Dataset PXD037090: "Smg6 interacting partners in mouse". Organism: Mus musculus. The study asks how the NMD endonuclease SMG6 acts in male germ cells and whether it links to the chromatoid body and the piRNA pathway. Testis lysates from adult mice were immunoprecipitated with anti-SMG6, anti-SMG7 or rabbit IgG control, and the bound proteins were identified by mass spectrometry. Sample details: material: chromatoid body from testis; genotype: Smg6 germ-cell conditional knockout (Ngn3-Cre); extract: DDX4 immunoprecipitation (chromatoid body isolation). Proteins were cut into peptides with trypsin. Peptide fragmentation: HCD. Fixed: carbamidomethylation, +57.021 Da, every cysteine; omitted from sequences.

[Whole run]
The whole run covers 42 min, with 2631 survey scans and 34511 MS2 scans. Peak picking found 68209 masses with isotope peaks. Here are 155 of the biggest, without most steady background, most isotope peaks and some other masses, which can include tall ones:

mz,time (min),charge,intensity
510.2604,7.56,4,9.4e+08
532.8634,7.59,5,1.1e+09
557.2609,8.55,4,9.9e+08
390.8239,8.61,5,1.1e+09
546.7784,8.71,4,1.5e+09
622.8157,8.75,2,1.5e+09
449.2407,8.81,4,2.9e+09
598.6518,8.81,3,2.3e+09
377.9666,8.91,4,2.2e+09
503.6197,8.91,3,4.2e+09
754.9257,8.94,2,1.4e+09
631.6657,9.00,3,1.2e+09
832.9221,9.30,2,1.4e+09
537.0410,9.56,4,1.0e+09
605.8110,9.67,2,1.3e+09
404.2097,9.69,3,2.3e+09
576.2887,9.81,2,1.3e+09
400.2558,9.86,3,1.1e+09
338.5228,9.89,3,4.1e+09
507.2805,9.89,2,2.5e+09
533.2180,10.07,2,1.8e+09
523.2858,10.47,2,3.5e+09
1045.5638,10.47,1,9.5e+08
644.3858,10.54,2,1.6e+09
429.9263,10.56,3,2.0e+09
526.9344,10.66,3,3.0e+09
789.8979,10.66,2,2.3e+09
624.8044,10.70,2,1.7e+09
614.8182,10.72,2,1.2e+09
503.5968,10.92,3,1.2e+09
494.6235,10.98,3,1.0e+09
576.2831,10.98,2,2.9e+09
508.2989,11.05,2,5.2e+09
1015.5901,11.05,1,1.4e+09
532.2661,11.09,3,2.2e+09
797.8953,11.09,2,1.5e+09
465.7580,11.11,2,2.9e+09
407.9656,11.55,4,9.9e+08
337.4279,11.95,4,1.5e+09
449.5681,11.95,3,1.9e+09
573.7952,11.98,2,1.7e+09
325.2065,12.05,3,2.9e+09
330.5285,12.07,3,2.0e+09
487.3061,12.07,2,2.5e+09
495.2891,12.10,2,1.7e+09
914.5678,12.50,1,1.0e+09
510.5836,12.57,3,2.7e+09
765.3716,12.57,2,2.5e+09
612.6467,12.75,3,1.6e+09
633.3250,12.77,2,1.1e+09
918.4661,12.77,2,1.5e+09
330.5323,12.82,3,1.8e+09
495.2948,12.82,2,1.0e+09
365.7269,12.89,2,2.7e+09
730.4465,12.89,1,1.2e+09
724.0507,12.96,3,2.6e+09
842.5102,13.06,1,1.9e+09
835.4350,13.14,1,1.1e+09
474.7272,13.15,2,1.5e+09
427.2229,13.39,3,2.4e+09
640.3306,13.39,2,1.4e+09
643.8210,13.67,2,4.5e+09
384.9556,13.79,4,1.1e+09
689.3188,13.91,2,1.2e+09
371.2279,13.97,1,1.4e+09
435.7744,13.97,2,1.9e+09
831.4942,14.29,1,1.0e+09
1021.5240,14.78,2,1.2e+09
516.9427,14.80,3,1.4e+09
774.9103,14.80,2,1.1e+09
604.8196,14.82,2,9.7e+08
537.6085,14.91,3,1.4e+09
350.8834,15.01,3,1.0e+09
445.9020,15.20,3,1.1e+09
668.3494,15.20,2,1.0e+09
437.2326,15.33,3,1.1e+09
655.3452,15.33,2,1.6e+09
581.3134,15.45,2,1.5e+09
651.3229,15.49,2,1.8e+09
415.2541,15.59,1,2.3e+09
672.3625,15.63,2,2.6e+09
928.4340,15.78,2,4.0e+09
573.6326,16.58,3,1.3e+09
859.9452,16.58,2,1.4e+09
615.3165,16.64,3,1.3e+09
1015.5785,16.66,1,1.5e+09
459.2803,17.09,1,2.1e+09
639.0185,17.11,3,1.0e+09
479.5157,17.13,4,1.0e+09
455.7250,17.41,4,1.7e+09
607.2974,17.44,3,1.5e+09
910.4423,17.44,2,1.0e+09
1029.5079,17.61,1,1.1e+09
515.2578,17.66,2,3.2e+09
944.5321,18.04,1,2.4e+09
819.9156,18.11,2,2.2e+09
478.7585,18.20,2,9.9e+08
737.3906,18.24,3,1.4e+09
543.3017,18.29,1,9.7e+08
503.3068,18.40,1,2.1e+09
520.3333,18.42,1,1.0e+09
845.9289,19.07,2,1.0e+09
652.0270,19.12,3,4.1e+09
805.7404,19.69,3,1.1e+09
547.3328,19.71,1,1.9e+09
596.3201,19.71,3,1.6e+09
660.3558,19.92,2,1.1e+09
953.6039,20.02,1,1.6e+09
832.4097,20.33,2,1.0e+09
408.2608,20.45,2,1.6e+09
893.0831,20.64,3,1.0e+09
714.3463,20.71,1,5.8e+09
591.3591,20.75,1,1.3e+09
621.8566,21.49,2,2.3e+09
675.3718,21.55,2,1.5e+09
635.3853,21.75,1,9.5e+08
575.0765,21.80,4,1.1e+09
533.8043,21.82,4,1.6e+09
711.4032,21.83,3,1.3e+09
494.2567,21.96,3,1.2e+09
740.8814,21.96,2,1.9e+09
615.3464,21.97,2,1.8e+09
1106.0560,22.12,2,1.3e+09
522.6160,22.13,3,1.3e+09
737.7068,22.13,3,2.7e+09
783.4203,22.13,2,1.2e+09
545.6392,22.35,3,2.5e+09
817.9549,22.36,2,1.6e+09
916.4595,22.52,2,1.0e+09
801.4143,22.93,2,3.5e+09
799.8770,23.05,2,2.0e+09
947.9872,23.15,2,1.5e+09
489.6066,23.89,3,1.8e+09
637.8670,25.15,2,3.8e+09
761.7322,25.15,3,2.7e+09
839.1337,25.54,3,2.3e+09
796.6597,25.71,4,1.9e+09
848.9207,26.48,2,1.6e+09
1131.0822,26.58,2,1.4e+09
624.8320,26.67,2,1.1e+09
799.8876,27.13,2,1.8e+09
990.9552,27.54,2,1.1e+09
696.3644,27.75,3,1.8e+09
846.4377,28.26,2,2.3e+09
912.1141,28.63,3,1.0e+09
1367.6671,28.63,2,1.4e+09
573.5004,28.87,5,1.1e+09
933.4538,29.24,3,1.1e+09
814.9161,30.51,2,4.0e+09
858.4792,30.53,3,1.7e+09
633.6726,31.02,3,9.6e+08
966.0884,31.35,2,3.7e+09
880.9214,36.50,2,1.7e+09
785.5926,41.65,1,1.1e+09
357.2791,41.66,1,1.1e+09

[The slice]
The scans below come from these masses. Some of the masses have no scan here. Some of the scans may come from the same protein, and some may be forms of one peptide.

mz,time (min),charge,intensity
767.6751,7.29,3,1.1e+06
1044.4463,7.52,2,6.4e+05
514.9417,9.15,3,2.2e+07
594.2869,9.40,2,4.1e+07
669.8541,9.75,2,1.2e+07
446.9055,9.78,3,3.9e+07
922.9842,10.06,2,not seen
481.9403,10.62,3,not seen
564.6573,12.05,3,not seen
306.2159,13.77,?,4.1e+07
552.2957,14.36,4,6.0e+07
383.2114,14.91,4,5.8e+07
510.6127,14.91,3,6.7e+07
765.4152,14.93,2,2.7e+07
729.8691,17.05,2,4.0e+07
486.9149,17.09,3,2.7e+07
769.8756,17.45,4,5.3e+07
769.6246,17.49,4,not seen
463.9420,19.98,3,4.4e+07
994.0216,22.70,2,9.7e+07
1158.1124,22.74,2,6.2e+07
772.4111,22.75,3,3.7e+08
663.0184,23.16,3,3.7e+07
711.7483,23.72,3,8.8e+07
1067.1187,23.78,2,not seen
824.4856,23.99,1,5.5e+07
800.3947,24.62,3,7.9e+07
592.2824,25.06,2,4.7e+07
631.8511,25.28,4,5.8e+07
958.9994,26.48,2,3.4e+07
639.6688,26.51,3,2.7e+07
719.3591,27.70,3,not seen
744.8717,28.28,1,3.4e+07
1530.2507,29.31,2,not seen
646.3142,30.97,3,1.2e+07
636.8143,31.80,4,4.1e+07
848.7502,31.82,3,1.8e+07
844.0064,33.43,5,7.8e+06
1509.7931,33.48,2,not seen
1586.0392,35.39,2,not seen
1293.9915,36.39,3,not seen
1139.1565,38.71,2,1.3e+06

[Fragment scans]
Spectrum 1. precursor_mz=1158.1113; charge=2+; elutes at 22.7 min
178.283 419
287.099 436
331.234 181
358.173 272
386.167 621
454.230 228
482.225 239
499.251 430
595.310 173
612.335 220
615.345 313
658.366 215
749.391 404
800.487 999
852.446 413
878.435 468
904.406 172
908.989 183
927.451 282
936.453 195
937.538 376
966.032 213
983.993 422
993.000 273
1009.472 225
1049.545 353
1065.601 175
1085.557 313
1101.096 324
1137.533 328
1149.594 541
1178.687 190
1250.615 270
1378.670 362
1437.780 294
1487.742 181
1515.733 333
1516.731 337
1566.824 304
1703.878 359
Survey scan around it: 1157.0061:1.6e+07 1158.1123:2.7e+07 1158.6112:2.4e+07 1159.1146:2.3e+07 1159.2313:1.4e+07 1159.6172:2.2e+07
Putative peptide: DGNVLLHEMQIQHPTASLIAK (confidence 50%); alternatively DGNVLLHEMQIQHPTASIIAK (confidence 50%)
Source protein: T-complex protein 1 subunit zeta (Cct6a, P80317) (or a close relative)
Peak identities for the leading candidate: {"287.099": "b_3", "331.234": "y_3", "358.173": "a_4", "386.167": "b_4", "482.225": "b_5-NH3", "499.251": "b_5", "595.310": "b_6-NH3", "612.335": "b_6", "749.391": "b_7", "800.487": "y_8", "852.446": "y_15²⁺", "878.435": "b_8", "908.989": "y_16²⁺", "927.451": "b_17-H2O²⁺", "936.453": "b_17²⁺", "937.538": "y_9", "983.993": "b_18-H2O²⁺", "993.000": "b_18²⁺", "1009.472": "b_9", "1049.545": "b_19²⁺", "1065.601": "y_10", "1137.533": "b_10", "1149.594": "precursor-NH3²⁺", "1178.687": "y_11", "1250.615": "b_11", "1378.670": "b_12", "1437.780": "y_13", "1487.742": "a_13", "1515.733": "b_13", "1516.731": "b_13+i", "1566.824": "y_14", "1703.878": "y_15"}

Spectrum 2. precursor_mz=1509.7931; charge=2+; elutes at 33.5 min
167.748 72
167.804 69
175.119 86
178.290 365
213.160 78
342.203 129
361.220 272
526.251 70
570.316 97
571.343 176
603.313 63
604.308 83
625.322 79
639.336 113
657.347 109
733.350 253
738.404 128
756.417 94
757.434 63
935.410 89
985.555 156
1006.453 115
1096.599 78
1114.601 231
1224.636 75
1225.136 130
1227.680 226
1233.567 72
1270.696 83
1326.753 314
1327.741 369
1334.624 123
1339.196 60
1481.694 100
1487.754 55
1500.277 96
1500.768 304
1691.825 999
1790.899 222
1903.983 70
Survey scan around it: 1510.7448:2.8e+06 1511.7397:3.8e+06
Putative peptide: VLELDSVKTEIVPLFTNLASDEQDSVR isolated at M+1 (confidence 99%)
Source protein: Serine/threonine-protein phosphatase 2A 65 kDa regulatory subunit A beta isoform (Ppp2r1b, Q7TNP2)
Peak identities: {"175.119": "y_1", "213.160": "b_2", "342.203": "b_3", "361.220": "y_3", "570.316": "b_5", "604.308": "y_5", "639.336": "b_6-H2O", "657.347": "b_6", "733.350": "y_6", "738.404": "b_7-H2O", "756.417": "b_7", "935.410": "y_8", "985.555": "b_9", "1006.453": "y_9", "1096.599": "b_10-H2O", "1114.601": "b_10", "1224.636": "y_22²⁺", "1225.136": "y_22²⁺+i", "1227.680": "b_11", "1233.567": "y_11", "1326.753": "b_12", "1334.624": "y_12", "1481.694": "y_13", "1500.277": "precursor-H2O²⁺", "1500.768": "precursor-NH3²⁺", "1691.825": "y_15", "1790.899": "y_16", "1903.983": "y_17"}

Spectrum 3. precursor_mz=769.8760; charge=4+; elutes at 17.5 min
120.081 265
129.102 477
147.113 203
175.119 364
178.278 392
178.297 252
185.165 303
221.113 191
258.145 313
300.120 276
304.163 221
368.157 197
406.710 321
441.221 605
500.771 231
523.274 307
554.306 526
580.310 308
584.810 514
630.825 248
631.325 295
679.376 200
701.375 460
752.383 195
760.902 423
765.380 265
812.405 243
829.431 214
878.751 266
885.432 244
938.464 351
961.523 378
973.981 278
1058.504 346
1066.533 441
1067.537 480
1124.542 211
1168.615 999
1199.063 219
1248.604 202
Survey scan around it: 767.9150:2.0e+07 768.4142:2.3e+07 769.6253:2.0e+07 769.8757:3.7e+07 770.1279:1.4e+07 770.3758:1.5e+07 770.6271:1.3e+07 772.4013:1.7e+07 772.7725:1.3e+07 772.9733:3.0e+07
Putative peptide: VLTEHVADAELEPRGEEAAGGDQFIHER isolated at M+1 (confidence 90%)
Source protein: 5-hydroxymethyl-dUMP N-hydrolase (Dnph1, Q80VJ3)
Peak identities: {"120.081": "immonium F", "175.119": "y_1", "185.165": "a_2", "221.113": "y_3²⁺", "304.163": "y_2", "368.157": "int. TEH", "406.710": "y_6-NH3²⁺", "441.221": "y_3", "554.306": "y_4", "580.310": "b_5", "679.376": "b_6", "701.375": "y_5", "812.405": "y_6-NH3", "829.431": "y_6", "938.464": "b_17²⁺", "973.981": "b_18²⁺", "1058.504": "y_9", "1199.063": "y_22²⁺", "1248.604": "y_23²⁺"}

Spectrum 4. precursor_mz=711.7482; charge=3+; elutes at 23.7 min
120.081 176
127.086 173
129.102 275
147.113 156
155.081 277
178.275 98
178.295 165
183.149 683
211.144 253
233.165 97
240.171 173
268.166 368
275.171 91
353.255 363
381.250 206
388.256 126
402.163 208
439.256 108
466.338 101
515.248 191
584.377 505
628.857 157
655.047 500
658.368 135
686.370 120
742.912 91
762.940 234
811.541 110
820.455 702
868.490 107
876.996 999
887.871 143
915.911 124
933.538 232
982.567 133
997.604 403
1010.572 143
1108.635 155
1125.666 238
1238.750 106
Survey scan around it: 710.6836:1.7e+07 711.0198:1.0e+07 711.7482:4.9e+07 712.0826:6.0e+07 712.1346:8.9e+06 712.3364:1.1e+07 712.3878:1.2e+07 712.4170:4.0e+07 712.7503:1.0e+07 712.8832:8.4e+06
Putative peptide: IGPILDTNALQGEVKPVLQK (confidence 99%)
Source protein: Serine/threonine-protein phosphatase 2A 65 kDa regulatory subunit A beta isoform (Ppp2r1b, Q7TNP2)
Peak identities: {"127.086": "int. GP-CO", "129.102": "y_1-H2O", "147.113": "y_1", "155.081": "int. GP", "183.149": "int. PI-CO", "211.144": "int. PI", "240.171": "a_3", "268.166": "b_3", "275.171": "y_2", "353.255": "a_4", "381.250": "b_4", "388.256": "y_3", "402.163": "int. DTNA", "439.256": "int. PILD", "584.377": "y_5", "655.047": "y_18³⁺", "762.940": "y_14²⁺", "811.541": "y_7", "820.455": "y_15²⁺", "868.490": "y_16-NH3²⁺", "876.996": "y_16²⁺", "933.538": "y_17²⁺", "997.604": "y_9", "1010.572": "y_19²⁺", "1108.635": "y_10-NH3", "1125.666": "y_10", "1238.750": "y_11"}

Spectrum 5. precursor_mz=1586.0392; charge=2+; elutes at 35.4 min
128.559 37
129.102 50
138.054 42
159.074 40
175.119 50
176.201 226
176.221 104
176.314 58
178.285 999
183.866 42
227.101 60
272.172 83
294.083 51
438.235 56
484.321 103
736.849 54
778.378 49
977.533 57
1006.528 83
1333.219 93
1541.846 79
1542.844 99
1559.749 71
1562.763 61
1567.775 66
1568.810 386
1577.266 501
Putative peptide: unknown

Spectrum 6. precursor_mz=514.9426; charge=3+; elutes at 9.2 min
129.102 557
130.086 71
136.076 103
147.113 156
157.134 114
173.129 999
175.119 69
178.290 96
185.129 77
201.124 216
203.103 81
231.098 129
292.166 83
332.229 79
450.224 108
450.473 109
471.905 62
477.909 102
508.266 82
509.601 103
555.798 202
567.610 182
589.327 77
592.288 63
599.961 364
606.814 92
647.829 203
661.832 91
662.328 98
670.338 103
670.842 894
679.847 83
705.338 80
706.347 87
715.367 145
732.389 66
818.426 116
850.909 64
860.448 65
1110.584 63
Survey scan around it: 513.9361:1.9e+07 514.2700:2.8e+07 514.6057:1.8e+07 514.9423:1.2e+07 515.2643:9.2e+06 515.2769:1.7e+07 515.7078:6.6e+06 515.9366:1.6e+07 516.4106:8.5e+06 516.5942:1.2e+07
Putative peptide: LAEQQLQEEQAKK (confidence 90%)
Source protein: Inner centromere protein (Incenp, Q9WU62)
Peak identities: {"129.102": "y_1-H2O", "130.086": "y_1-NH3", "147.113": "y_1", "157.134": "a_2", "185.129": "b_2", "606.814": "y_10-NH3²⁺", "670.842": "y_11-H2O²⁺", "679.847": "y_11²⁺", "715.367": "y_12²⁺", "732.389": "y_6", "860.448": "y_7"}

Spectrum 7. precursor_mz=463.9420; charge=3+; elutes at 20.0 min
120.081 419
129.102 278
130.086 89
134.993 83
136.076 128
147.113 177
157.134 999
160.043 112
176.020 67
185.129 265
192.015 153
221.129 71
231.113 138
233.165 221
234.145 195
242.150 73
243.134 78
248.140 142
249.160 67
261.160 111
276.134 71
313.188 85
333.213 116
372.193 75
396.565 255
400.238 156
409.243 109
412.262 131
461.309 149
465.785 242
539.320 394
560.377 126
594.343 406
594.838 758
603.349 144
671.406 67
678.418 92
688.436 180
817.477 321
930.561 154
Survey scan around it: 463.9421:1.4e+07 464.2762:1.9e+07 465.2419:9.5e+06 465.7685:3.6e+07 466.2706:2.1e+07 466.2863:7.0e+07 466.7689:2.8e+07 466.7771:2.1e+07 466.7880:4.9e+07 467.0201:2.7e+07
Putative peptide: ALQFLEQVKVSK (confidence 99%)
Source protein: T-complex protein 1 subunit zeta (Cct6a, P80317)
Peak identities: {"120.081": "immonium F", "129.102": "y_1-H2O", "130.086": "y_1-NH3", "147.113": "y_1", "157.134": "a_2", "185.129": "b_2", "233.165": "int. FL-CO", "234.145": "y_2", "242.150": "int. LQ", "243.134": "int. LE", "248.140": "int. QF-CO", "261.160": "int. FL", "276.134": "int. QF", "313.188": "b_3", "333.213": "y_3", "400.238": "y_7-H2O²⁺", "409.243": "y_7²⁺", "461.309": "y_4", "465.785": "y_8²⁺", "539.320": "y_9²⁺", "560.377": "y_5", "594.343": "y_10-H2O²⁺", "594.838": "y_10-NH3²⁺", "603.349": "y_10²⁺", "671.406": "y_6-NH3", "688.436": "y_6", "817.477": "y_7", "930.561": "y_8"}

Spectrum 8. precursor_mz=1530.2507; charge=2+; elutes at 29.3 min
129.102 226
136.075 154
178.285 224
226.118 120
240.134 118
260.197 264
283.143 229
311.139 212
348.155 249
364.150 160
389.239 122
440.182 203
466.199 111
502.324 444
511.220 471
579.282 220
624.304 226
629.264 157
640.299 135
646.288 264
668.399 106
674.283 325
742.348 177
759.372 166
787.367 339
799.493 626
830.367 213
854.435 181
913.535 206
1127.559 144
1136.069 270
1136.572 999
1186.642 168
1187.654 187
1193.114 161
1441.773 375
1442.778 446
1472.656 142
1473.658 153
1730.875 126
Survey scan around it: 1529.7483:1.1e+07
Putative peptide: YFEAYLPQGTASSSNPSACLNPTVLEKI isolated at M+2 (confidence 85%); alternatively YFEAYLPQGTASSSN(deam)PSACLNPTVLEKI isolated at M+1 (confidence 5%)
Source protein: 5-hydroxymethyl-dUMP N-hydrolase (Dnph1, Q80VJ3)
Peak identities for the leading candidate: {"136.075": "immonium Y", "226.118": "int. PQ", "260.197": "y_2", "283.143": "a_2", "311.139": "b_2", "348.155": "int. FEA", "364.150": "int. EAY", "389.239": "y_3", "440.182": "b_3", "502.324": "y_4", "511.220": "b_4", "646.288": "a_5", "668.399": "int. PTVLEK", "674.283": "b_5", "759.372": "a_6", "787.367": "b_6", "799.493": "y_7", "913.535": "y_8", "1127.559": "y_22-NH3²⁺", "1136.069": "y_22²⁺", "1136.572": "y_22²⁺+i", "1186.642": "y_10", "1187.654": "y_10+i", "1441.773": "y_13", "1442.778": "y_13+i"}

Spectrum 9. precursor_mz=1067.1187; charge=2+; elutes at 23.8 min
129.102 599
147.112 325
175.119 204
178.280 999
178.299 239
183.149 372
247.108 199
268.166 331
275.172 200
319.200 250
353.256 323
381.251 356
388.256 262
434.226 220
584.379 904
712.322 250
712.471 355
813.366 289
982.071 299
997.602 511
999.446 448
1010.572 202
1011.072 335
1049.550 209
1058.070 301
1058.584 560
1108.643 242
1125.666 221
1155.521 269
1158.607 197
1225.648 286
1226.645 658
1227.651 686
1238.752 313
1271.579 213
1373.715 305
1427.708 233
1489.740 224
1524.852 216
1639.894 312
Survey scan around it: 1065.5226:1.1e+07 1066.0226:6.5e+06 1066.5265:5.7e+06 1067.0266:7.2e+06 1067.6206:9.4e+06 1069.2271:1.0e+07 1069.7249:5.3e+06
The same neutral mass as scan 4, in a different charge state and at about the same time. The peaks in common include that scan's y_1, y_2, y_3, y_5, y_9, y_10, y_11 and y_19²⁺.
Putative peptide: IGPILDTNALQGEVKPVLQK (confidence 99%)
Source protein: Serine/threonine-protein phosphatase 2A 65 kDa regulatory subunit A beta isoform (Ppp2r1b, Q7TNP2)
Peak identities: {"129.102": "y_1-H2O", "147.112": "y_1", "268.166": "b_3", "275.172": "y_2", "353.256": "a_4", "381.251": "b_4", "388.256": "y_3", "584.379": "y_5", "712.471": "y_6", "982.071": "y_18²⁺", "997.602": "y_9", "1010.572": "y_19²⁺", "1011.072": "y_19²⁺+i", "1108.643": "y_10-NH3", "1125.666": "y_10", "1238.752": "y_11", "1524.852": "y_14", "1639.894": "y_15"}
Likely also present: QYANDNGVDGVWTYDDATK, charge 2, m/z 1066.46; its peaks: y_3 319.200, y_4 434.226, y_7 813.366, y_8 999.446

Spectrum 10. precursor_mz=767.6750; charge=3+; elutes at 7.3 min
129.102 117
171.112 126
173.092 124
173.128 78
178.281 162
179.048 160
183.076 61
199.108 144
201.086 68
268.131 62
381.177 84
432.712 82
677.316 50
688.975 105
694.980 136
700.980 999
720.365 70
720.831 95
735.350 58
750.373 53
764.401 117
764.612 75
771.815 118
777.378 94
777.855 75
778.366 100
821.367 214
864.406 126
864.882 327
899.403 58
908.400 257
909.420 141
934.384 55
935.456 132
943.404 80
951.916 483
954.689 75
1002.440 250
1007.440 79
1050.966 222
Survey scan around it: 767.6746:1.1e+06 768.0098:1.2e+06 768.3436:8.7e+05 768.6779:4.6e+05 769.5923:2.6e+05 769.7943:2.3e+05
Putative peptide: EAPTSSSSNSTSTEASGGSSEKGR (confidence 99%)
Source protein: Zinc finger and BTB domain-containing protein 11 (Zbtb11, G5E8B9)
Peak identities: {"171.112": "int. PT-CO", "173.092": "a_2", "183.076": "b_2-H2O", "199.108": "int. PT", "201.086": "b_2", "381.177": "b_4-H2O", "432.712": "y_9²⁺", "677.316": "y_14²⁺", "700.980": "y_22³⁺", "720.365": "y_7", "720.831": "y_15²⁺", "777.378": "y_8", "777.855": "y_16²⁺", "821.367": "y_17²⁺", "864.406": "y_9", "864.882": "y_18²⁺", "899.403": "y_19-H2O²⁺", "908.400": "y_19²⁺", "935.456": "y_10", "943.404": "y_20-NH3²⁺", "951.916": "y_20²⁺", "1002.440": "y_21²⁺", "1050.966": "y_22²⁺"}

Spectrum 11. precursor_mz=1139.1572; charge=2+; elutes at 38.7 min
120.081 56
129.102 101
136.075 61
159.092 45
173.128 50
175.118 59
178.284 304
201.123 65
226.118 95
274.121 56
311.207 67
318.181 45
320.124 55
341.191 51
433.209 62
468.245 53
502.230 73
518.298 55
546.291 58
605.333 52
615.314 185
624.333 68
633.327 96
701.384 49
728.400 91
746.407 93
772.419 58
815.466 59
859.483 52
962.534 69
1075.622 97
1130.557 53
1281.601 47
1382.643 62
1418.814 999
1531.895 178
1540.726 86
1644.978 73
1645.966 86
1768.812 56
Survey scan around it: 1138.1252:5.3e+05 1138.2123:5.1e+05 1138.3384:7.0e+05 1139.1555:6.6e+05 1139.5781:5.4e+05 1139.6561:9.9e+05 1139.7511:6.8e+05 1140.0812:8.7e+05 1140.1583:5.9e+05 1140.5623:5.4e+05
Putative peptide: SLLDGFLLPFVLFSQGLGVVR (confidence 90%)
Source protein: Glycerol-3-phosphate acyltransferase 2, mitochondrial (Gpat2, Q14DK4)
Peak identities: {"120.081": "immonium F", "173.128": "a_2", "175.118": "y_1", "201.123": "b_2", "318.181": "int. GFL", "320.124": "int. DGF", "433.209": "int. LDGF", "468.245": "b_5-H2O", "615.314": "b_6-H2O", "633.327": "b_6", "728.400": "b_7-H2O", "746.407": "b_7", "815.466": "y_8", "859.483": "b_8", "962.534": "y_9", "1075.622": "y_10", "1418.814": "y_13", "1531.895": "y_14", "1644.978": "y_15"}
Likely also present: GPAIGIDLGTTYSCVGVFQHGK, charge 2, m/z 1139.07; its peaks: b_3 226.118, y_3 341.191, b_7 624.333, y_11 1281.601, y_12 1382.643, y_14 1540.726

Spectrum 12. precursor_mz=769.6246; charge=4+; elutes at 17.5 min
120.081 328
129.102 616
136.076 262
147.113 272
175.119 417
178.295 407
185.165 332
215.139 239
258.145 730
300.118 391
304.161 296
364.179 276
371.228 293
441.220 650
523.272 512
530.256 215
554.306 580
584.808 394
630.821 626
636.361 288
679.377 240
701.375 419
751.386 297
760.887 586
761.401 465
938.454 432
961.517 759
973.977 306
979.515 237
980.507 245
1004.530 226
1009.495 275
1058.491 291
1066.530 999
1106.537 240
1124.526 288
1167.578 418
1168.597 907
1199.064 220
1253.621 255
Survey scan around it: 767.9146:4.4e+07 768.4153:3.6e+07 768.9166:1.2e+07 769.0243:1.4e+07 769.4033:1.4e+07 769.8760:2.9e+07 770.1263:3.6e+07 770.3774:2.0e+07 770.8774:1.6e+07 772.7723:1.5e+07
Putative peptide: VLTEHVADAELEPRGEEAAGGDQFIHER (confidence 90%)
Source protein: 5-hydroxymethyl-dUMP N-hydrolase (Dnph1, Q80VJ3)
Peak identities: {"120.081": "immonium F", "175.119": "y_1", "185.165": "a_2", "304.161": "y_2", "441.220": "y_3", "554.306": "y_4", "679.377": "b_6", "701.375": "y_5", "938.454": "b_17²⁺", "973.977": "b_18²⁺", "1009.495": "b_19²⁺", "1058.491": "y_9", "1066.530": "b_21²⁺", "1199.064": "y_22²⁺"}

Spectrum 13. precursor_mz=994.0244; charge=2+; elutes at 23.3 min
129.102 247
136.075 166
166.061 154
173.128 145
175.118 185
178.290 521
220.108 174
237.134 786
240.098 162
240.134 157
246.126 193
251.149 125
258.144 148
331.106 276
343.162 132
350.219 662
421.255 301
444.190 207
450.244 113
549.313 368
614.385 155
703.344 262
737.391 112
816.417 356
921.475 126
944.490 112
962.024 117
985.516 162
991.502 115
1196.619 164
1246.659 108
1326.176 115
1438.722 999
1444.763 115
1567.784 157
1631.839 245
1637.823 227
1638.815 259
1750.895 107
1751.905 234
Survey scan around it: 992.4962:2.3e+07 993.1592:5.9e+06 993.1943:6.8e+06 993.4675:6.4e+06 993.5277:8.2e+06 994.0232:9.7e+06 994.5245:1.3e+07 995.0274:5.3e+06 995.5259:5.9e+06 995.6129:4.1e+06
Putative peptide: VHLAQPFSLQEYTINAR (confidence 90%)
Source protein: Glycerol-3-phosphate acyltransferase 2, mitochondrial (Gpat2, Q14DK4)
Peak identities: {"136.075": "immonium Y", "175.118": "y_1", "237.134": "b_2", "251.149": "int. HL", "350.219": "b_3", "421.255": "b_4", "450.244": "int. HLAQ", "549.313": "b_5", "737.391": "y_6", "944.490": "y_16²⁺", "985.516": "precursor-NH3²⁺", "1438.722": "y_12", "1637.823": "y_14", "1638.815": "y_14+i", "1750.895": "y_15"}

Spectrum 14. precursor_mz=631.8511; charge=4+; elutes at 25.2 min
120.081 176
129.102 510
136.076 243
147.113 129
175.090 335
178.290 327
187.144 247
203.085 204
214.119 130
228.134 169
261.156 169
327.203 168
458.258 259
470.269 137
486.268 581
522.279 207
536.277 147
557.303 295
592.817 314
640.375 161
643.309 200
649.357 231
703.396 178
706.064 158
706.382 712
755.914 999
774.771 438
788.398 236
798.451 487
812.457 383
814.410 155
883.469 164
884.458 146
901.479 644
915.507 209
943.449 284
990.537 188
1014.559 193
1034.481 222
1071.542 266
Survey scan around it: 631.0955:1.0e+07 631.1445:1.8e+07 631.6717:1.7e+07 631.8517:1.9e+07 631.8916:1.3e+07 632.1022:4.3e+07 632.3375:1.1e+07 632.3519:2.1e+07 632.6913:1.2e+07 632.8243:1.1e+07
Putative peptide: MATLKDQLIVNLLKEEQAPQNK (confidence 99%)
Source protein: L-lactate dehydrogenase A chain (Ldha, P06151)
Peak identities: {"129.102": "y_1-H2O", "147.113": "y_1", "175.090": "a_2", "203.085": "b_2", "214.119": "int. VN", "228.134": "int. NL", "261.156": "y_2", "327.203": "int. IVN", "458.258": "int. TLKD", "486.268": "y_4", "536.277": "y_9²⁺", "557.303": "y_5", "592.817": "y_10²⁺", "643.309": "b_6-NH3", "649.357": "y_11²⁺", "703.396": "y_18³⁺", "706.382": "y_12²⁺", "755.914": "y_13²⁺", "774.771": "y_20³⁺", "788.398": "b_7", "798.451": "y_21³⁺", "812.457": "y_14²⁺", "814.410": "y_7", "883.469": "b_8-H2O", "884.458": "b_8-NH3", "901.479": "b_8", "943.449": "y_8", "990.537": "y_17²⁺", "1014.559": "b_9", "1071.542": "y_9"}

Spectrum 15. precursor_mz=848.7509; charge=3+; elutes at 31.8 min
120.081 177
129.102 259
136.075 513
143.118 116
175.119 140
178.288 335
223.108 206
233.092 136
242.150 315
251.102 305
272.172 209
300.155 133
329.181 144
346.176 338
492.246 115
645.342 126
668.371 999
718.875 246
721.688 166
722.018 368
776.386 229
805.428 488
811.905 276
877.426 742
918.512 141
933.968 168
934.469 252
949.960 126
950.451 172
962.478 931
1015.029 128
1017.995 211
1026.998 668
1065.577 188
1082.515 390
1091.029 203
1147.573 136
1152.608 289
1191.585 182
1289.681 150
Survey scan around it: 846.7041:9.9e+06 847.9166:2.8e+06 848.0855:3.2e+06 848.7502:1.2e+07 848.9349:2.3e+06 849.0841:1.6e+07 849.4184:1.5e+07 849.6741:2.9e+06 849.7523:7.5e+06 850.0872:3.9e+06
Putative peptide: YSLQEGIMADFHSFIHPGEIPR (confidence 99%)
Source protein: Protein maelstrom homolog (Mael, Q8BVN9)
Peak identities: {"120.081": "immonium F", "136.075": "immonium Y", "175.119": "y_1", "223.108": "a_2", "233.092": "b_2-H2O", "242.150": "int. LQ", "251.102": "b_2", "272.172": "y_2", "300.155": "int. EGI", "329.181": "int. SLQ", "346.176": "b_3-H2O", "492.246": "b_4", "645.342": "y_11²⁺", "668.371": "y_6", "718.875": "y_12²⁺", "776.386": "y_13²⁺", "805.428": "y_7", "811.905": "y_14²⁺", "877.426": "y_15²⁺", "918.512": "y_8", "933.968": "y_16²⁺", "934.469": "y_16²⁺+i", "962.478": "y_17²⁺", "1017.995": "y_18-H2O²⁺", "1026.998": "y_18²⁺", "1065.577": "y_9", "1082.515": "y_19-NH3²⁺", "1091.029": "y_19²⁺", "1147.573": "y_20²⁺", "1152.608": "y_10", "1289.681": "y_11"}

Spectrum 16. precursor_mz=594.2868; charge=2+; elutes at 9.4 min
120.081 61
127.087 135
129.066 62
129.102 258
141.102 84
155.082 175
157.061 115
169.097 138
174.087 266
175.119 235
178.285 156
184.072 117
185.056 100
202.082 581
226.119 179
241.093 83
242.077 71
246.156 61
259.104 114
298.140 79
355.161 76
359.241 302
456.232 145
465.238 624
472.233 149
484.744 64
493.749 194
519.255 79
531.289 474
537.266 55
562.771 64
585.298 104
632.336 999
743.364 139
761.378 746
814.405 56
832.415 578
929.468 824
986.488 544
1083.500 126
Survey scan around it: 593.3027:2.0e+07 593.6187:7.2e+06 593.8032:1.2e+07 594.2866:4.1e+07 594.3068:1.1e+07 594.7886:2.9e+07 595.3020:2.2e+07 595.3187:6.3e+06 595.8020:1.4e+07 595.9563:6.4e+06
Putative peptide: NSGPAETGDLAR (confidence 99%)
Source protein: Uncharacterized protein CXorf49 homolog (Q9D454)
Peak identities: {"127.087": "int. GP-CO", "141.102": "int. PA-CO", "155.082": "int. GP", "169.097": "int. PA", "174.087": "a_2", "175.119": "y_1", "184.072": "b_2-H2O", "185.056": "b_2-NH3", "202.082": "b_2", "226.119": "int. GPA", "241.093": "b_3-H2O", "242.077": "b_3-NH3", "246.156": "y_2", "259.104": "b_3", "298.140": "int. PAE", "355.161": "int. GPAE", "359.241": "y_3", "456.232": "y_9-H2O²⁺", "465.238": "y_9²⁺", "484.744": "y_10-H2O²⁺", "493.749": "y_10²⁺", "531.289": "y_5", "537.266": "y_11²⁺", "632.336": "y_6", "743.364": "y_7-H2O", "761.378": "y_7", "814.405": "y_8-H2O", "832.415": "y_8", "929.468": "y_9", "986.488": "y_10"}

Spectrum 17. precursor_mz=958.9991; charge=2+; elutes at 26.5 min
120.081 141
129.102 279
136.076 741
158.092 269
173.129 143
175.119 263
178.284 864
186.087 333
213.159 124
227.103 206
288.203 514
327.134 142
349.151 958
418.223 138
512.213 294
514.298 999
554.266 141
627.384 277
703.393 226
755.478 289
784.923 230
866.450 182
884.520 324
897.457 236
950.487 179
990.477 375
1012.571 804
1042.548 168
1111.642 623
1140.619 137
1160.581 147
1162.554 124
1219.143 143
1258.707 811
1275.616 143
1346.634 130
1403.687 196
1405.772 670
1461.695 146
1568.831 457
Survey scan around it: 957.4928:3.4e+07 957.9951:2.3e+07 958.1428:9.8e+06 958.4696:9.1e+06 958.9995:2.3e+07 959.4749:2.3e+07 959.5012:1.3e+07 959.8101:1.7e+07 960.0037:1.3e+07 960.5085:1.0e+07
Putative peptide: NAYYFFVQEKIPELR (confidence 99%)
Source protein: Protein maelstrom homolog (Mael, Q8BVN9)
Peak identities: {"120.081": "immonium F", "136.076": "immonium Y", "158.092": "a_2", "175.119": "y_1", "186.087": "b_2", "227.103": "int. PE", "288.203": "y_2", "327.134": "int. YY", "349.151": "b_3", "512.213": "b_4", "514.298": "y_4", "627.384": "y_5", "703.393": "y_11²⁺", "755.478": "y_6", "784.923": "y_12²⁺", "866.450": "y_13²⁺", "884.520": "y_7", "950.487": "precursor-NH3²⁺", "1012.571": "y_8", "1111.642": "y_9", "1258.707": "y_10", "1403.687": "b_11", "1405.772": "y_11", "1568.831": "y_12"}

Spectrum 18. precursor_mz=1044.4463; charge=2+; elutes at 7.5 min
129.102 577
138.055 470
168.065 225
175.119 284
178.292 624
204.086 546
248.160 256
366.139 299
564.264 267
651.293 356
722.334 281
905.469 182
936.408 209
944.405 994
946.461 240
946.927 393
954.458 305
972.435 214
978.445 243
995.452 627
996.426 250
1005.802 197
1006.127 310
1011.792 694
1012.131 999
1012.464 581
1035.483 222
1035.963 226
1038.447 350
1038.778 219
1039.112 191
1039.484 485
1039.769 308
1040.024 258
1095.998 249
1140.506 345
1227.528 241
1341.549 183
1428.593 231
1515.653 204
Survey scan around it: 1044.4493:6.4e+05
Compared with scan 10, the neutral mass is about 213.13 Da lighter. Shifted by that mass, divided by the ion's charge: scan 10's y_8 to 564.264 (y_6 here), y_9 to 651.293 (y_7 here), y_10 to 722.334 (y_8 here), y_22²⁺ to 944.405 (y_20²⁺ here).
Putative peptide: EAPTSSSSNSTSTEASGGSSEK (confidence 90%)
Source protein: Zinc finger and BTB domain-containing protein 11 (Zbtb11, G5E8B9)
Peak identities: {"129.102": "y_1-H2O", "564.264": "y_6", "651.293": "y_7", "722.334": "y_8", "944.405": "y_20²⁺", "1140.506": "y_12", "1227.528": "y_13", "1428.593": "y_15", "1515.653": "y_16"}

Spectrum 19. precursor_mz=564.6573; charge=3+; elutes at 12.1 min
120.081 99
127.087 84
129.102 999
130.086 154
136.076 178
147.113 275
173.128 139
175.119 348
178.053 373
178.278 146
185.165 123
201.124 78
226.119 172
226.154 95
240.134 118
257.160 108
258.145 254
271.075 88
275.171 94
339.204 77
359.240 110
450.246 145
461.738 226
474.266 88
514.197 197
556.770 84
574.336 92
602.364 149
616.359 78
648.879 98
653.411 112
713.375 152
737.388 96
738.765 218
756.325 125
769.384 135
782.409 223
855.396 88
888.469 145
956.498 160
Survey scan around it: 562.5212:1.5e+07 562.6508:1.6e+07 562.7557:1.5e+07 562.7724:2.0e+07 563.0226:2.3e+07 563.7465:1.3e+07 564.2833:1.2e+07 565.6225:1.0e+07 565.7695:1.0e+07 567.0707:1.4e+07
Putative peptide: GPNKHTLTQIKDAIR (confidence 90%)
Source protein: T-complex protein 1 subunit zeta (Cct6a, P80317)
Peak identities: {"127.087": "a_2", "175.119": "y_1", "359.240": "y_3", "474.266": "y_4", "602.364": "y_5"}

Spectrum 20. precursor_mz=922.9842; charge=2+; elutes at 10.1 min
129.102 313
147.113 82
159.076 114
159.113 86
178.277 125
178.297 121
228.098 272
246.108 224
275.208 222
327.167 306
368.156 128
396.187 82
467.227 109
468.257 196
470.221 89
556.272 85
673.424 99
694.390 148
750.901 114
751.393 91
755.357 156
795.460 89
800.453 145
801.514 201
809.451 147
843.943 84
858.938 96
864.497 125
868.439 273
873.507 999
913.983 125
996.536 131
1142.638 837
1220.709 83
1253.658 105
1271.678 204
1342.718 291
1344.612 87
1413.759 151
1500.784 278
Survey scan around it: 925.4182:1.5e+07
Putative peptide: SASVSAAEPEDKGDIIKK (confidence 99%)
Source protein: Intermembrane lipid transfer protein VPS13A (Vps13a, Q5H8C4)
Peak identities: {"129.102": "y_1-H2O", "147.113": "y_1", "159.076": "b_2", "228.098": "b_3-H2O", "246.108": "b_3", "275.208": "y_2", "327.167": "b_4-H2O", "470.221": "int. PEDK", "556.272": "b_7-H2O", "673.424": "y_6", "750.901": "y_14²⁺", "801.514": "y_7", "843.943": "y_16²⁺", "913.983": "precursor-H2O²⁺", "1142.638": "y_10", "1253.658": "y_11-H2O", "1271.678": "y_11", "1342.718": "y_12", "1413.759": "y_13", "1500.784": "y_14"}

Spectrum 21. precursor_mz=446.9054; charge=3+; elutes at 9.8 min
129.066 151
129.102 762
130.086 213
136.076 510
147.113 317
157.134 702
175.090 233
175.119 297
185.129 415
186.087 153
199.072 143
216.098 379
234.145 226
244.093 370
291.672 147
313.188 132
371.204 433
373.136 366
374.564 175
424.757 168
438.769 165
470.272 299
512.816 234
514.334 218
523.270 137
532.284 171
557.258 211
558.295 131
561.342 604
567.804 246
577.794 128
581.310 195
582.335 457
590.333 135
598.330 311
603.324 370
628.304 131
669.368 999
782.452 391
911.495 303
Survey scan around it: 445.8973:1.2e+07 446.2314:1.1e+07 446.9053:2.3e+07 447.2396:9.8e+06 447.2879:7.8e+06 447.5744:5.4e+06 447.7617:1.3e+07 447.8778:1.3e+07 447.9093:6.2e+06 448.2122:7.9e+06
Putative peptide: LANEEIAQVHSK (confidence 99%)
Source protein: Transforming acidic coiled-coil-containing protein 3 (Tacc3, Q9JJ11)
Peak identities: {"129.102": "y_1-H2O", "130.086": "y_1-NH3", "147.113": "y_1", "157.134": "a_2", "185.129": "b_2", "186.087": "int. AN", "216.098": "int. NE-CO", "234.145": "y_2", "244.093": "int. NE", "313.188": "int. IAQ", "371.204": "y_3", "373.136": "int. NEE", "470.272": "y_4", "557.258": "b_5", "577.794": "y_10²⁺", "581.310": "y_5-NH3", "598.330": "y_5", "669.368": "y_6", "782.452": "y_7", "911.495": "y_8"}

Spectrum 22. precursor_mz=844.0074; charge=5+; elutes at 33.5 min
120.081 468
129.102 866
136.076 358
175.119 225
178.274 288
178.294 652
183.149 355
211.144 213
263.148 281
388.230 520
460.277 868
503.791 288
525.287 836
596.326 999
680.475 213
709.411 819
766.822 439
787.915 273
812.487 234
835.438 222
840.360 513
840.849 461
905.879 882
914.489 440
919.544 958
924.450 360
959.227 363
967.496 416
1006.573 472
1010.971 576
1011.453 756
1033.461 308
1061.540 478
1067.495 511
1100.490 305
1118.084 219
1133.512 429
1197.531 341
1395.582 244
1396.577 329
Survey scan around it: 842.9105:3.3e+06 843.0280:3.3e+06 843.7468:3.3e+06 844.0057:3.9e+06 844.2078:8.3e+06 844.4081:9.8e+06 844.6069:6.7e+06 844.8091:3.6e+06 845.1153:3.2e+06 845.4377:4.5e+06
Putative peptide: NYRGDVDMSEVEHFMPILMEKEEEGMLSPILAHGGVR (confidence 90%)
Source protein: AP-1 complex subunit mu-1 (Ap1m1, P35585)
Peak identities: {"120.081": "immonium F", "136.076": "immonium Y", "175.119": "y_1", "183.149": "int. PI-CO", "211.144": "int. PI", "263.148": "y_5²⁺", "388.230": "y_4", "460.277": "y_9²⁺", "503.791": "y_10²⁺", "525.287": "y_5", "596.326": "y_6", "709.411": "y_7", "766.822": "b_13²⁺", "840.360": "b_14²⁺", "905.879": "b_15²⁺", "919.544": "y_9", "967.496": "y_18-H2O²⁺", "1006.573": "y_10", "1067.495": "b_18²⁺", "1197.531": "b_20²⁺", "1395.582": "b_12", "1396.577": "b_12+i"}

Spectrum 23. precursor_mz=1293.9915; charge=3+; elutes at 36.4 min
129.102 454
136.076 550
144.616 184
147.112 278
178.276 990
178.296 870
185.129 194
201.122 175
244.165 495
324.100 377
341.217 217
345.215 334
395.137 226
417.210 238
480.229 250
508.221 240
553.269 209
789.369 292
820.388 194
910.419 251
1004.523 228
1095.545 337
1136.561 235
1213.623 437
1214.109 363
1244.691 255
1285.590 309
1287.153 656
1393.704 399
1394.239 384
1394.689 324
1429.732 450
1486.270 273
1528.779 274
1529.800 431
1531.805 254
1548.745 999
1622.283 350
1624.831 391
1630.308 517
Putative peptide: IAYCISNSLATLFGIQ(deam)LTGAHVPLQDYEASNSVTPK (confidence 75%)
Source protein: Protein maelstrom homolog (Mael, Q8BVN9), if the peptide is right
Peak identities: {"129.102": "y_1-H2O", "136.076": "immonium Y", "147.112": "y_1", "185.129": "b_2", "201.122": "int. IS", "244.165": "y_2", "324.100": "int. YC", "345.215": "y_3", "395.137": "int. AYC", "480.229": "a_4", "508.221": "b_4", "1095.545": "y_10", "1213.623": "y_23²⁺", "1287.153": "y_24²⁺", "1394.239": "y_26²⁺", "1429.732": "y_27²⁺", "1486.270": "y_28²⁺", "1529.800": "y_29²⁺", "1548.745": "y_14", "1624.831": "b_15", "1630.308": "y_31²⁺"}

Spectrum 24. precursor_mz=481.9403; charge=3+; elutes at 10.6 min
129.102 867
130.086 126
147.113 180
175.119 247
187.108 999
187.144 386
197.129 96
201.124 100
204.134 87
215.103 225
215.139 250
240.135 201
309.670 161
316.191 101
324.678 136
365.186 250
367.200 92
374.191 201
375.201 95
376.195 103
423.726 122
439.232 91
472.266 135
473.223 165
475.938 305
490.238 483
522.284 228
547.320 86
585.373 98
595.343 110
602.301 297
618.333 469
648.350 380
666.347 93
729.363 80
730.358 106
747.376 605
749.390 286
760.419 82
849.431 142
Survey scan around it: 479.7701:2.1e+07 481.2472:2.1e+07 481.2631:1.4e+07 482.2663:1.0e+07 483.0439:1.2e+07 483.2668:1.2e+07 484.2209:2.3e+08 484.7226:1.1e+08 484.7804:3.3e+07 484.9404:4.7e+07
Putative peptide: ELKEIAEDKIQK (confidence 90%)
Source protein: Transforming acidic coiled-coil-containing protein 3 (Tacc3, Q9JJ11)
Peak identities: {"129.102": "y_1-H2O", "130.086": "y_1-NH3", "147.113": "y_1", "215.139": "a_2", "316.191": "y_5²⁺", "475.938": "precursor-H2O³⁺", "595.343": "b_5-H2O", "760.419": "y_6"}

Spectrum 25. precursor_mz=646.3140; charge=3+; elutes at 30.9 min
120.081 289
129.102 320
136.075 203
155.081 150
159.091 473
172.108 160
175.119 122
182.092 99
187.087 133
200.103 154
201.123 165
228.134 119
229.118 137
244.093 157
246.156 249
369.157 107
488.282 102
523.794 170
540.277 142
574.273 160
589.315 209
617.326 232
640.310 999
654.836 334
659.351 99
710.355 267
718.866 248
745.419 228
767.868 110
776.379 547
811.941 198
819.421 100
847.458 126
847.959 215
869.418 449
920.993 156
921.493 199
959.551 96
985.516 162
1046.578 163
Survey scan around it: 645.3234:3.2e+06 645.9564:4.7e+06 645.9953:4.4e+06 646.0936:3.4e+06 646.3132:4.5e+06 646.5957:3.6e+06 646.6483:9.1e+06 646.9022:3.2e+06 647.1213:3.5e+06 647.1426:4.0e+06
Putative peptide: QAWDQMMSTLKELEAR (confidence 99%)
Source protein: Myb-binding protein 1A (Mybbp1a, Q7TPV4)
Peak identities: {"159.091": "immonium W", "172.108": "a_2", "175.119": "y_1", "182.092": "b_2-H2O", "200.103": "b_2", "244.093": "int. DQ", "246.156": "y_2", "369.157": "b_3-NH3", "488.282": "y_4", "523.794": "y_9²⁺", "589.315": "y_10²⁺", "617.326": "y_5", "640.310": "precursor-H2O³⁺", "654.836": "y_11²⁺", "710.355": "y_12-NH3²⁺", "718.866": "y_12²⁺", "745.419": "y_6", "767.868": "y_13-NH3²⁺", "776.379": "y_13²⁺", "869.418": "y_14²⁺", "959.551": "y_8", "1046.578": "y_9"}

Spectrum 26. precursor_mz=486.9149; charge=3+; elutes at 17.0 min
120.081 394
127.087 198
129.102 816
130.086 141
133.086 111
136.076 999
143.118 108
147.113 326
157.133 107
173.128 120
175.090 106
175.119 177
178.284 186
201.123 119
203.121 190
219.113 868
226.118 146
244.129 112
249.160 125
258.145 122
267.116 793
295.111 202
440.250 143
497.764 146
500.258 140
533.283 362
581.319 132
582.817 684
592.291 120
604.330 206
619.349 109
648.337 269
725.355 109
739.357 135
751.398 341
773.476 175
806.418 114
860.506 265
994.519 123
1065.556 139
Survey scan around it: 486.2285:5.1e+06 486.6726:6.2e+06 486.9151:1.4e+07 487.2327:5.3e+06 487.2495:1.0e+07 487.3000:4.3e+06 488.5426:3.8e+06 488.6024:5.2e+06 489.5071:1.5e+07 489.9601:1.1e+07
Putative peptide: YMVADKFSELQK (confidence 99%)
Source protein: Serine/threonine-protein phosphatase 2A 65 kDa regulatory subunit A beta isoform (Ppp2r1b, Q7TNP2)
Peak identities: {"120.081": "immonium F", "129.102": "y_1-H2O", "130.086": "y_1-NH3", "136.076": "immonium Y", "147.113": "y_1", "244.129": "int. DK", "258.145": "y_2-NH3", "267.116": "a_2", "295.111": "b_2", "440.250": "y_7²⁺", "497.764": "y_8²⁺", "533.283": "y_9²⁺", "582.817": "y_10²⁺", "604.330": "y_5", "648.337": "y_11²⁺", "751.398": "y_6", "994.519": "y_8", "1065.556": "y_9"}

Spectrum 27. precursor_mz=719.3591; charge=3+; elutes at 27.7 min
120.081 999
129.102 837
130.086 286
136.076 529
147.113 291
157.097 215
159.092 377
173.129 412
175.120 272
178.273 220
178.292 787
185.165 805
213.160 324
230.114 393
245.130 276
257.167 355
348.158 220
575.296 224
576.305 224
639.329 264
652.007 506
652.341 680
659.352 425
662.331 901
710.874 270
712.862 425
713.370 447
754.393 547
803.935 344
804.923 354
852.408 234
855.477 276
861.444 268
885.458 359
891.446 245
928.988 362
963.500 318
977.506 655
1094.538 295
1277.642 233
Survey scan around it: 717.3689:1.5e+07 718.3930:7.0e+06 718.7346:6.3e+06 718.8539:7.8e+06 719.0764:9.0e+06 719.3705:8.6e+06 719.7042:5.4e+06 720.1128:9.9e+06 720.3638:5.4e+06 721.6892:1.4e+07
Putative peptide: unknown

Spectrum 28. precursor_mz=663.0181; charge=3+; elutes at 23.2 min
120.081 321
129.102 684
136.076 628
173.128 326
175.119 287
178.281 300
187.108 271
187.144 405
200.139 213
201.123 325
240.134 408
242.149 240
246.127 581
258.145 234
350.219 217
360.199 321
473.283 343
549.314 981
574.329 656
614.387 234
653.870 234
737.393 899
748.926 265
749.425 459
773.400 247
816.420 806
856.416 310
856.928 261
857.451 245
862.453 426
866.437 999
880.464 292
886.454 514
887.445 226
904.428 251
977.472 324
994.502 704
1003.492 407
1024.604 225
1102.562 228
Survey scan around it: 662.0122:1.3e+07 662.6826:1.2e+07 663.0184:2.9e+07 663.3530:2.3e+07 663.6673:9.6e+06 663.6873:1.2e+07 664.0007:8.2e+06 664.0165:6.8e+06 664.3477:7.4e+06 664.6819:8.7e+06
Same neutral mass as scan 13, in a different charge state and at about the same time. Shared peaks include that scan's b_3, b_5, y_1 and y_6.
Putative peptide: VHLAQPFSLQEYTINAR (confidence 99%)
Source protein: Glycerol-3-phosphate acyltransferase 2, mitochondrial (Gpat2, Q14DK4)
Peak identities: {"120.081": "immonium F", "136.076": "immonium Y", "173.128": "int. SL-CO", "175.119": "y_1", "201.123": "int. SL", "242.149": "int. LQ", "350.219": "b_3", "360.199": "y_3", "473.283": "y_4", "549.314": "b_5", "574.329": "y_5", "737.393": "y_6", "862.453": "b_8-H2O", "866.437": "y_7", "880.464": "b_8", "977.472": "y_8-NH3", "994.502": "y_8"}

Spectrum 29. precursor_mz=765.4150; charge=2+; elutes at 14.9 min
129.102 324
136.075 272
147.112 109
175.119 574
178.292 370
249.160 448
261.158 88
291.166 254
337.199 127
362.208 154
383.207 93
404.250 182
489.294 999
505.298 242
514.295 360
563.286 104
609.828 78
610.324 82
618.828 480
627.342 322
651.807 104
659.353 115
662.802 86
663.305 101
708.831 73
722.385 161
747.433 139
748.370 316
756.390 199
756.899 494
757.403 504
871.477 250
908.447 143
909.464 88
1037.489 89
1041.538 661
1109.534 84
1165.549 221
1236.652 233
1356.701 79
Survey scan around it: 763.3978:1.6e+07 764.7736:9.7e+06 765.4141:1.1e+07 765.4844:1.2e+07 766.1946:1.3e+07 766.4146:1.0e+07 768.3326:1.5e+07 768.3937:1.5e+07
Putative peptide: YIPERGPLDKWR (confidence 90%)
Source protein: Large ribosomal subunit protein uL16-like (Rpl10l, P86048)
Peak identities: {"136.075": "immonium Y", "175.119": "y_1", "249.160": "a_2", "383.207": "int. PER", "489.294": "y_3", "514.295": "y_8²⁺", "618.828": "y_10-NH3²⁺", "627.342": "y_10²⁺", "659.353": "b_5", "756.899": "precursor-NH3²⁺", "757.403": "precursor-NH3²⁺+i", "871.477": "y_7", "1041.538": "b_9", "1236.652": "y_10-NH3"}

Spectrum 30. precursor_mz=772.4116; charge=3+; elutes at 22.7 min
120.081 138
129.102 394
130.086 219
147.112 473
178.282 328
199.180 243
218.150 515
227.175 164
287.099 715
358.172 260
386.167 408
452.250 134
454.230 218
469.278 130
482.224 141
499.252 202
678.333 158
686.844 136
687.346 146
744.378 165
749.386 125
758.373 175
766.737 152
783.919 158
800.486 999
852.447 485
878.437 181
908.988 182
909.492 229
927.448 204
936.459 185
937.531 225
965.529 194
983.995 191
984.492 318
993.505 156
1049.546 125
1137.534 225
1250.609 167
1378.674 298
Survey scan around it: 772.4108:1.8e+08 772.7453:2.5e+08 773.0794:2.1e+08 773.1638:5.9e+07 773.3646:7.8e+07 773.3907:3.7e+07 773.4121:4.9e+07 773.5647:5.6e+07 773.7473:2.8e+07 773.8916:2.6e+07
Putative peptide: DGNVLLHEMQIQHPTASLIAK (confidence 50%); alternatively DGNVLLHEMQIQHPTASIIAK (confidence 50%)
Source protein: T-complex protein 1 subunit zeta (Cct6a, P80317) (or a close relative)
Peak identities for the leading candidate: {"129.102": "y_1-H2O", "130.086": "y_1-NH3", "147.112": "y_1", "199.180": "int. LL-CO", "218.150": "y_2", "227.175": "int. LL", "287.099": "b_3", "358.172": "a_4", "386.167": "b_4", "469.278": "y_9²⁺", "482.224": "b_5-NH3", "499.252": "b_5", "749.386": "b_7", "758.373": "b_13²⁺", "766.737": "precursor-NH3³⁺", "783.919": "y_14²⁺", "800.486": "y_8", "852.447": "y_15²⁺", "878.437": "b_8", "908.988": "y_16²⁺", "909.492": "y_16²⁺+i", "927.448": "b_17-H2O²⁺", "936.459": "b_17²⁺", "965.529": "y_17²⁺", "983.995": "b_18-H2O²⁺", "984.492": "b_18-NH3²⁺", "1049.546": "b_19²⁺", "1137.534": "b_10", "1250.609": "b_11", "1378.674": "b_12"}

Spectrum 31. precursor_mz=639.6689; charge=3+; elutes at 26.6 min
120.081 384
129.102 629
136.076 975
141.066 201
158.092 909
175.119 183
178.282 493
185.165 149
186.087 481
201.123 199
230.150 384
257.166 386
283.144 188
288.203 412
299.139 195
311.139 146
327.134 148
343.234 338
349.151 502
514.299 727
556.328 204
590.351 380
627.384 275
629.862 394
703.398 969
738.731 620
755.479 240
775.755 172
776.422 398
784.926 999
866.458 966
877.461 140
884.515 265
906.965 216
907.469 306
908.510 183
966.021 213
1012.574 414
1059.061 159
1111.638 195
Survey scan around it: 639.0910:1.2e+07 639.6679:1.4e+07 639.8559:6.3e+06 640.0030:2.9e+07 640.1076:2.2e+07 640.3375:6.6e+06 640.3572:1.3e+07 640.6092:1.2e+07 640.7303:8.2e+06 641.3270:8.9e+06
The same neutral mass as scan 17, in a different charge state and at about the same time. The peaks in common include scan 17's y_5, y_6, y_7, y_8, y_9, y_11²⁺, y_12²⁺ and y_13²⁺.
Putative peptide: NAYYFFVQEKIPELR (confidence 99%)
Source protein: Protein maelstrom homolog (Mael, Q8BVN9)
Peak identities: {"120.081": "immonium F", "136.076": "immonium Y", "158.092": "a_2", "175.119": "y_1", "186.087": "b_2", "283.144": "int. YF-CO", "288.203": "y_2", "299.139": "int. YY-CO", "311.139": "int. YF", "327.134": "int. YY", "349.151": "b_3", "514.299": "y_4", "556.328": "y_9²⁺", "627.384": "y_5", "629.862": "y_10²⁺", "703.398": "y_11²⁺", "755.479": "y_6", "776.422": "y_12-NH3²⁺", "784.926": "y_12²⁺", "866.458": "y_13²⁺", "884.515": "y_7", "1012.574": "y_8", "1111.638": "y_9"}

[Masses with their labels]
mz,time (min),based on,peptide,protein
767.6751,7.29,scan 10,EAPTSSSSNSTSTEASGGSSEKGR,Zbtb11
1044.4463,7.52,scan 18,EAPTSSSSNSTSTEASGGSSEK,Zbtb11
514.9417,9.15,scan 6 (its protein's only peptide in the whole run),LAEQQLQEEQAKK,Incenp (rests on one peptide)
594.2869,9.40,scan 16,NSGPAETGDLAR,Uncharacterized protein CXorf49 homolog (Q9D454)
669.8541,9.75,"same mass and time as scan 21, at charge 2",LANEEIAQVHSK,Tacc3
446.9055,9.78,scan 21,LANEEIAQVHSK,Tacc3
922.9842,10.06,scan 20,SASVSAAEPEDKGDIIKK,Vps13a
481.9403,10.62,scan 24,ELKEIAEDKIQK,Tacc3
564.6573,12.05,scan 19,GPNKHTLTQIKDAIR,Cct6a
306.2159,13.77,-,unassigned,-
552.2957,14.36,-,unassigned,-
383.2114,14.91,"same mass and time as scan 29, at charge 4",YIPERGPLDKWR,Rpl10l
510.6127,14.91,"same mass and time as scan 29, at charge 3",YIPERGPLDKWR,Rpl10l
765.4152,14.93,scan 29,YIPERGPLDKWR,Rpl10l
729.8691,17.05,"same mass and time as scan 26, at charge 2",YMVADKFSELQK,Ppp2r1b
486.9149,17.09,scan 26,YMVADKFSELQK,Ppp2r1b
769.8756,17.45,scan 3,VLTEHVADAELEPRGEEAAGGDQFIHER isolated at M+1,Dnph1
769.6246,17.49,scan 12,VLTEHVADAELEPRGEEAAGGDQFIHER,Dnph1
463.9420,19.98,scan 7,ALQFLEQVKVSK,Cct6a
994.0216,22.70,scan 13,VHLAQPFSLQEYTINAR,Gpat2
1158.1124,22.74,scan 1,DGNVLLHEMQIQHPTASLIAK (I or L uncertain),Cct6a (or a close relative)
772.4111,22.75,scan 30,DGNVLLHEMQIQHPTASLIAK (I or L uncertain),Cct6a (or a close relative)
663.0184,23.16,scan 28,VHLAQPFSLQEYTINAR,Gpat2
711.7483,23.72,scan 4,IGPILDTNALQGEVKPVLQK,Ppp2r1b
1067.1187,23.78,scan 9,IGPILDTNALQGEVKPVLQK,Ppp2r1b
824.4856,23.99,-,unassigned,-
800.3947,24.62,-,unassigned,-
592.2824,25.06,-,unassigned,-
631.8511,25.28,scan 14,MATLKDQLIVNLLKEEQAPQNK,Ldha
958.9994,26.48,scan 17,NAYYFFVQEKIPELR,Mael
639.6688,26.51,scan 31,NAYYFFVQEKIPELR,Mael
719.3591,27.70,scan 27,unassigned,-
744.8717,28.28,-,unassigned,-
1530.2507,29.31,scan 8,YFEAYLPQGTASSSNPSACLNPTVLEKI isolated at M+2,Dnph1
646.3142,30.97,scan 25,QAWDQMMSTLKELEAR,Mybbp1a
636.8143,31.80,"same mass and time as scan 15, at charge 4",YSLQEGIMADFHSFIHPGEIPR,Mael
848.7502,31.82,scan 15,YSLQEGIMADFHSFIHPGEIPR,Mael
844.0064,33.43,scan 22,NYRGDVDMSEVEHFMPILMEKEEEGMLSPILAHGGVR,Ap1m1
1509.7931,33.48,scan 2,VLELDSVKTEIVPLFTNLASDEQDSVR isolated at M+1,Ppp2r1b
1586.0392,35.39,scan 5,unassigned,-
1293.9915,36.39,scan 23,IAYCISNSLATLFGIQ(deam)LTGAHVPLQDYEASNSVTPK (uncertain),"Mael, if the peptide is right"
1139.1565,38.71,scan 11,SLLDGFLLPFVLFSQGLGVVR,Gpat2

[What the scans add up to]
- Scans 1, 7, 19 and 30: 3 peptides of T-complex protein 1 subunit zeta (Cct6a, P80317). These scans cover residues 59-79, 130-141 and 378-392 of its 531 residues. 1 of the peptides could also come from a close relative.
- Scans 2, 4, 9 and 26: 3 peptides of Serine/threonine-protein phosphatase 2A 65 kDa regulatory subunit A beta isoform (Ppp2r1b, Q7TNP2). These scans cover residues 207-233, 273-284 and 559-578 of its 601 residues.
- Scans 3, 8 and 12: 2 peptides of 5-hydroxymethyl-dUMP N-hydrolase (Dnph1, Q80VJ3). These scans cover residues 41-68 and 146-173 of its 173 residues.
- Scans 10 and 18: 2 peptides of Zinc finger and BTB domain-containing protein 11 (Zbtb11, G5E8B9). These scans cover residues 620-643 of its 1050 residues.
- Scans 11, 13 and 28: 2 peptides of Glycerol-3-phosphate acyltransferase 2, mitochondrial (Gpat2, Q14DK4). These scans cover residues 207-227 and 376-392 of its 801 residues.
- Scans 15, 17 and 31: 2 peptides of Protein maelstrom homolog (Mael, Q8BVN9). These scans cover residues 9-23 and 144-165 of its 434 residues. Scan 23 may belong here too.
- Scans 21 and 24: 2 peptides of Transforming acidic coiled-coil-containing protein 3 (Tacc3, Q9JJ11). These scans cover residues 485-496 and 570-581 of its 631 residues.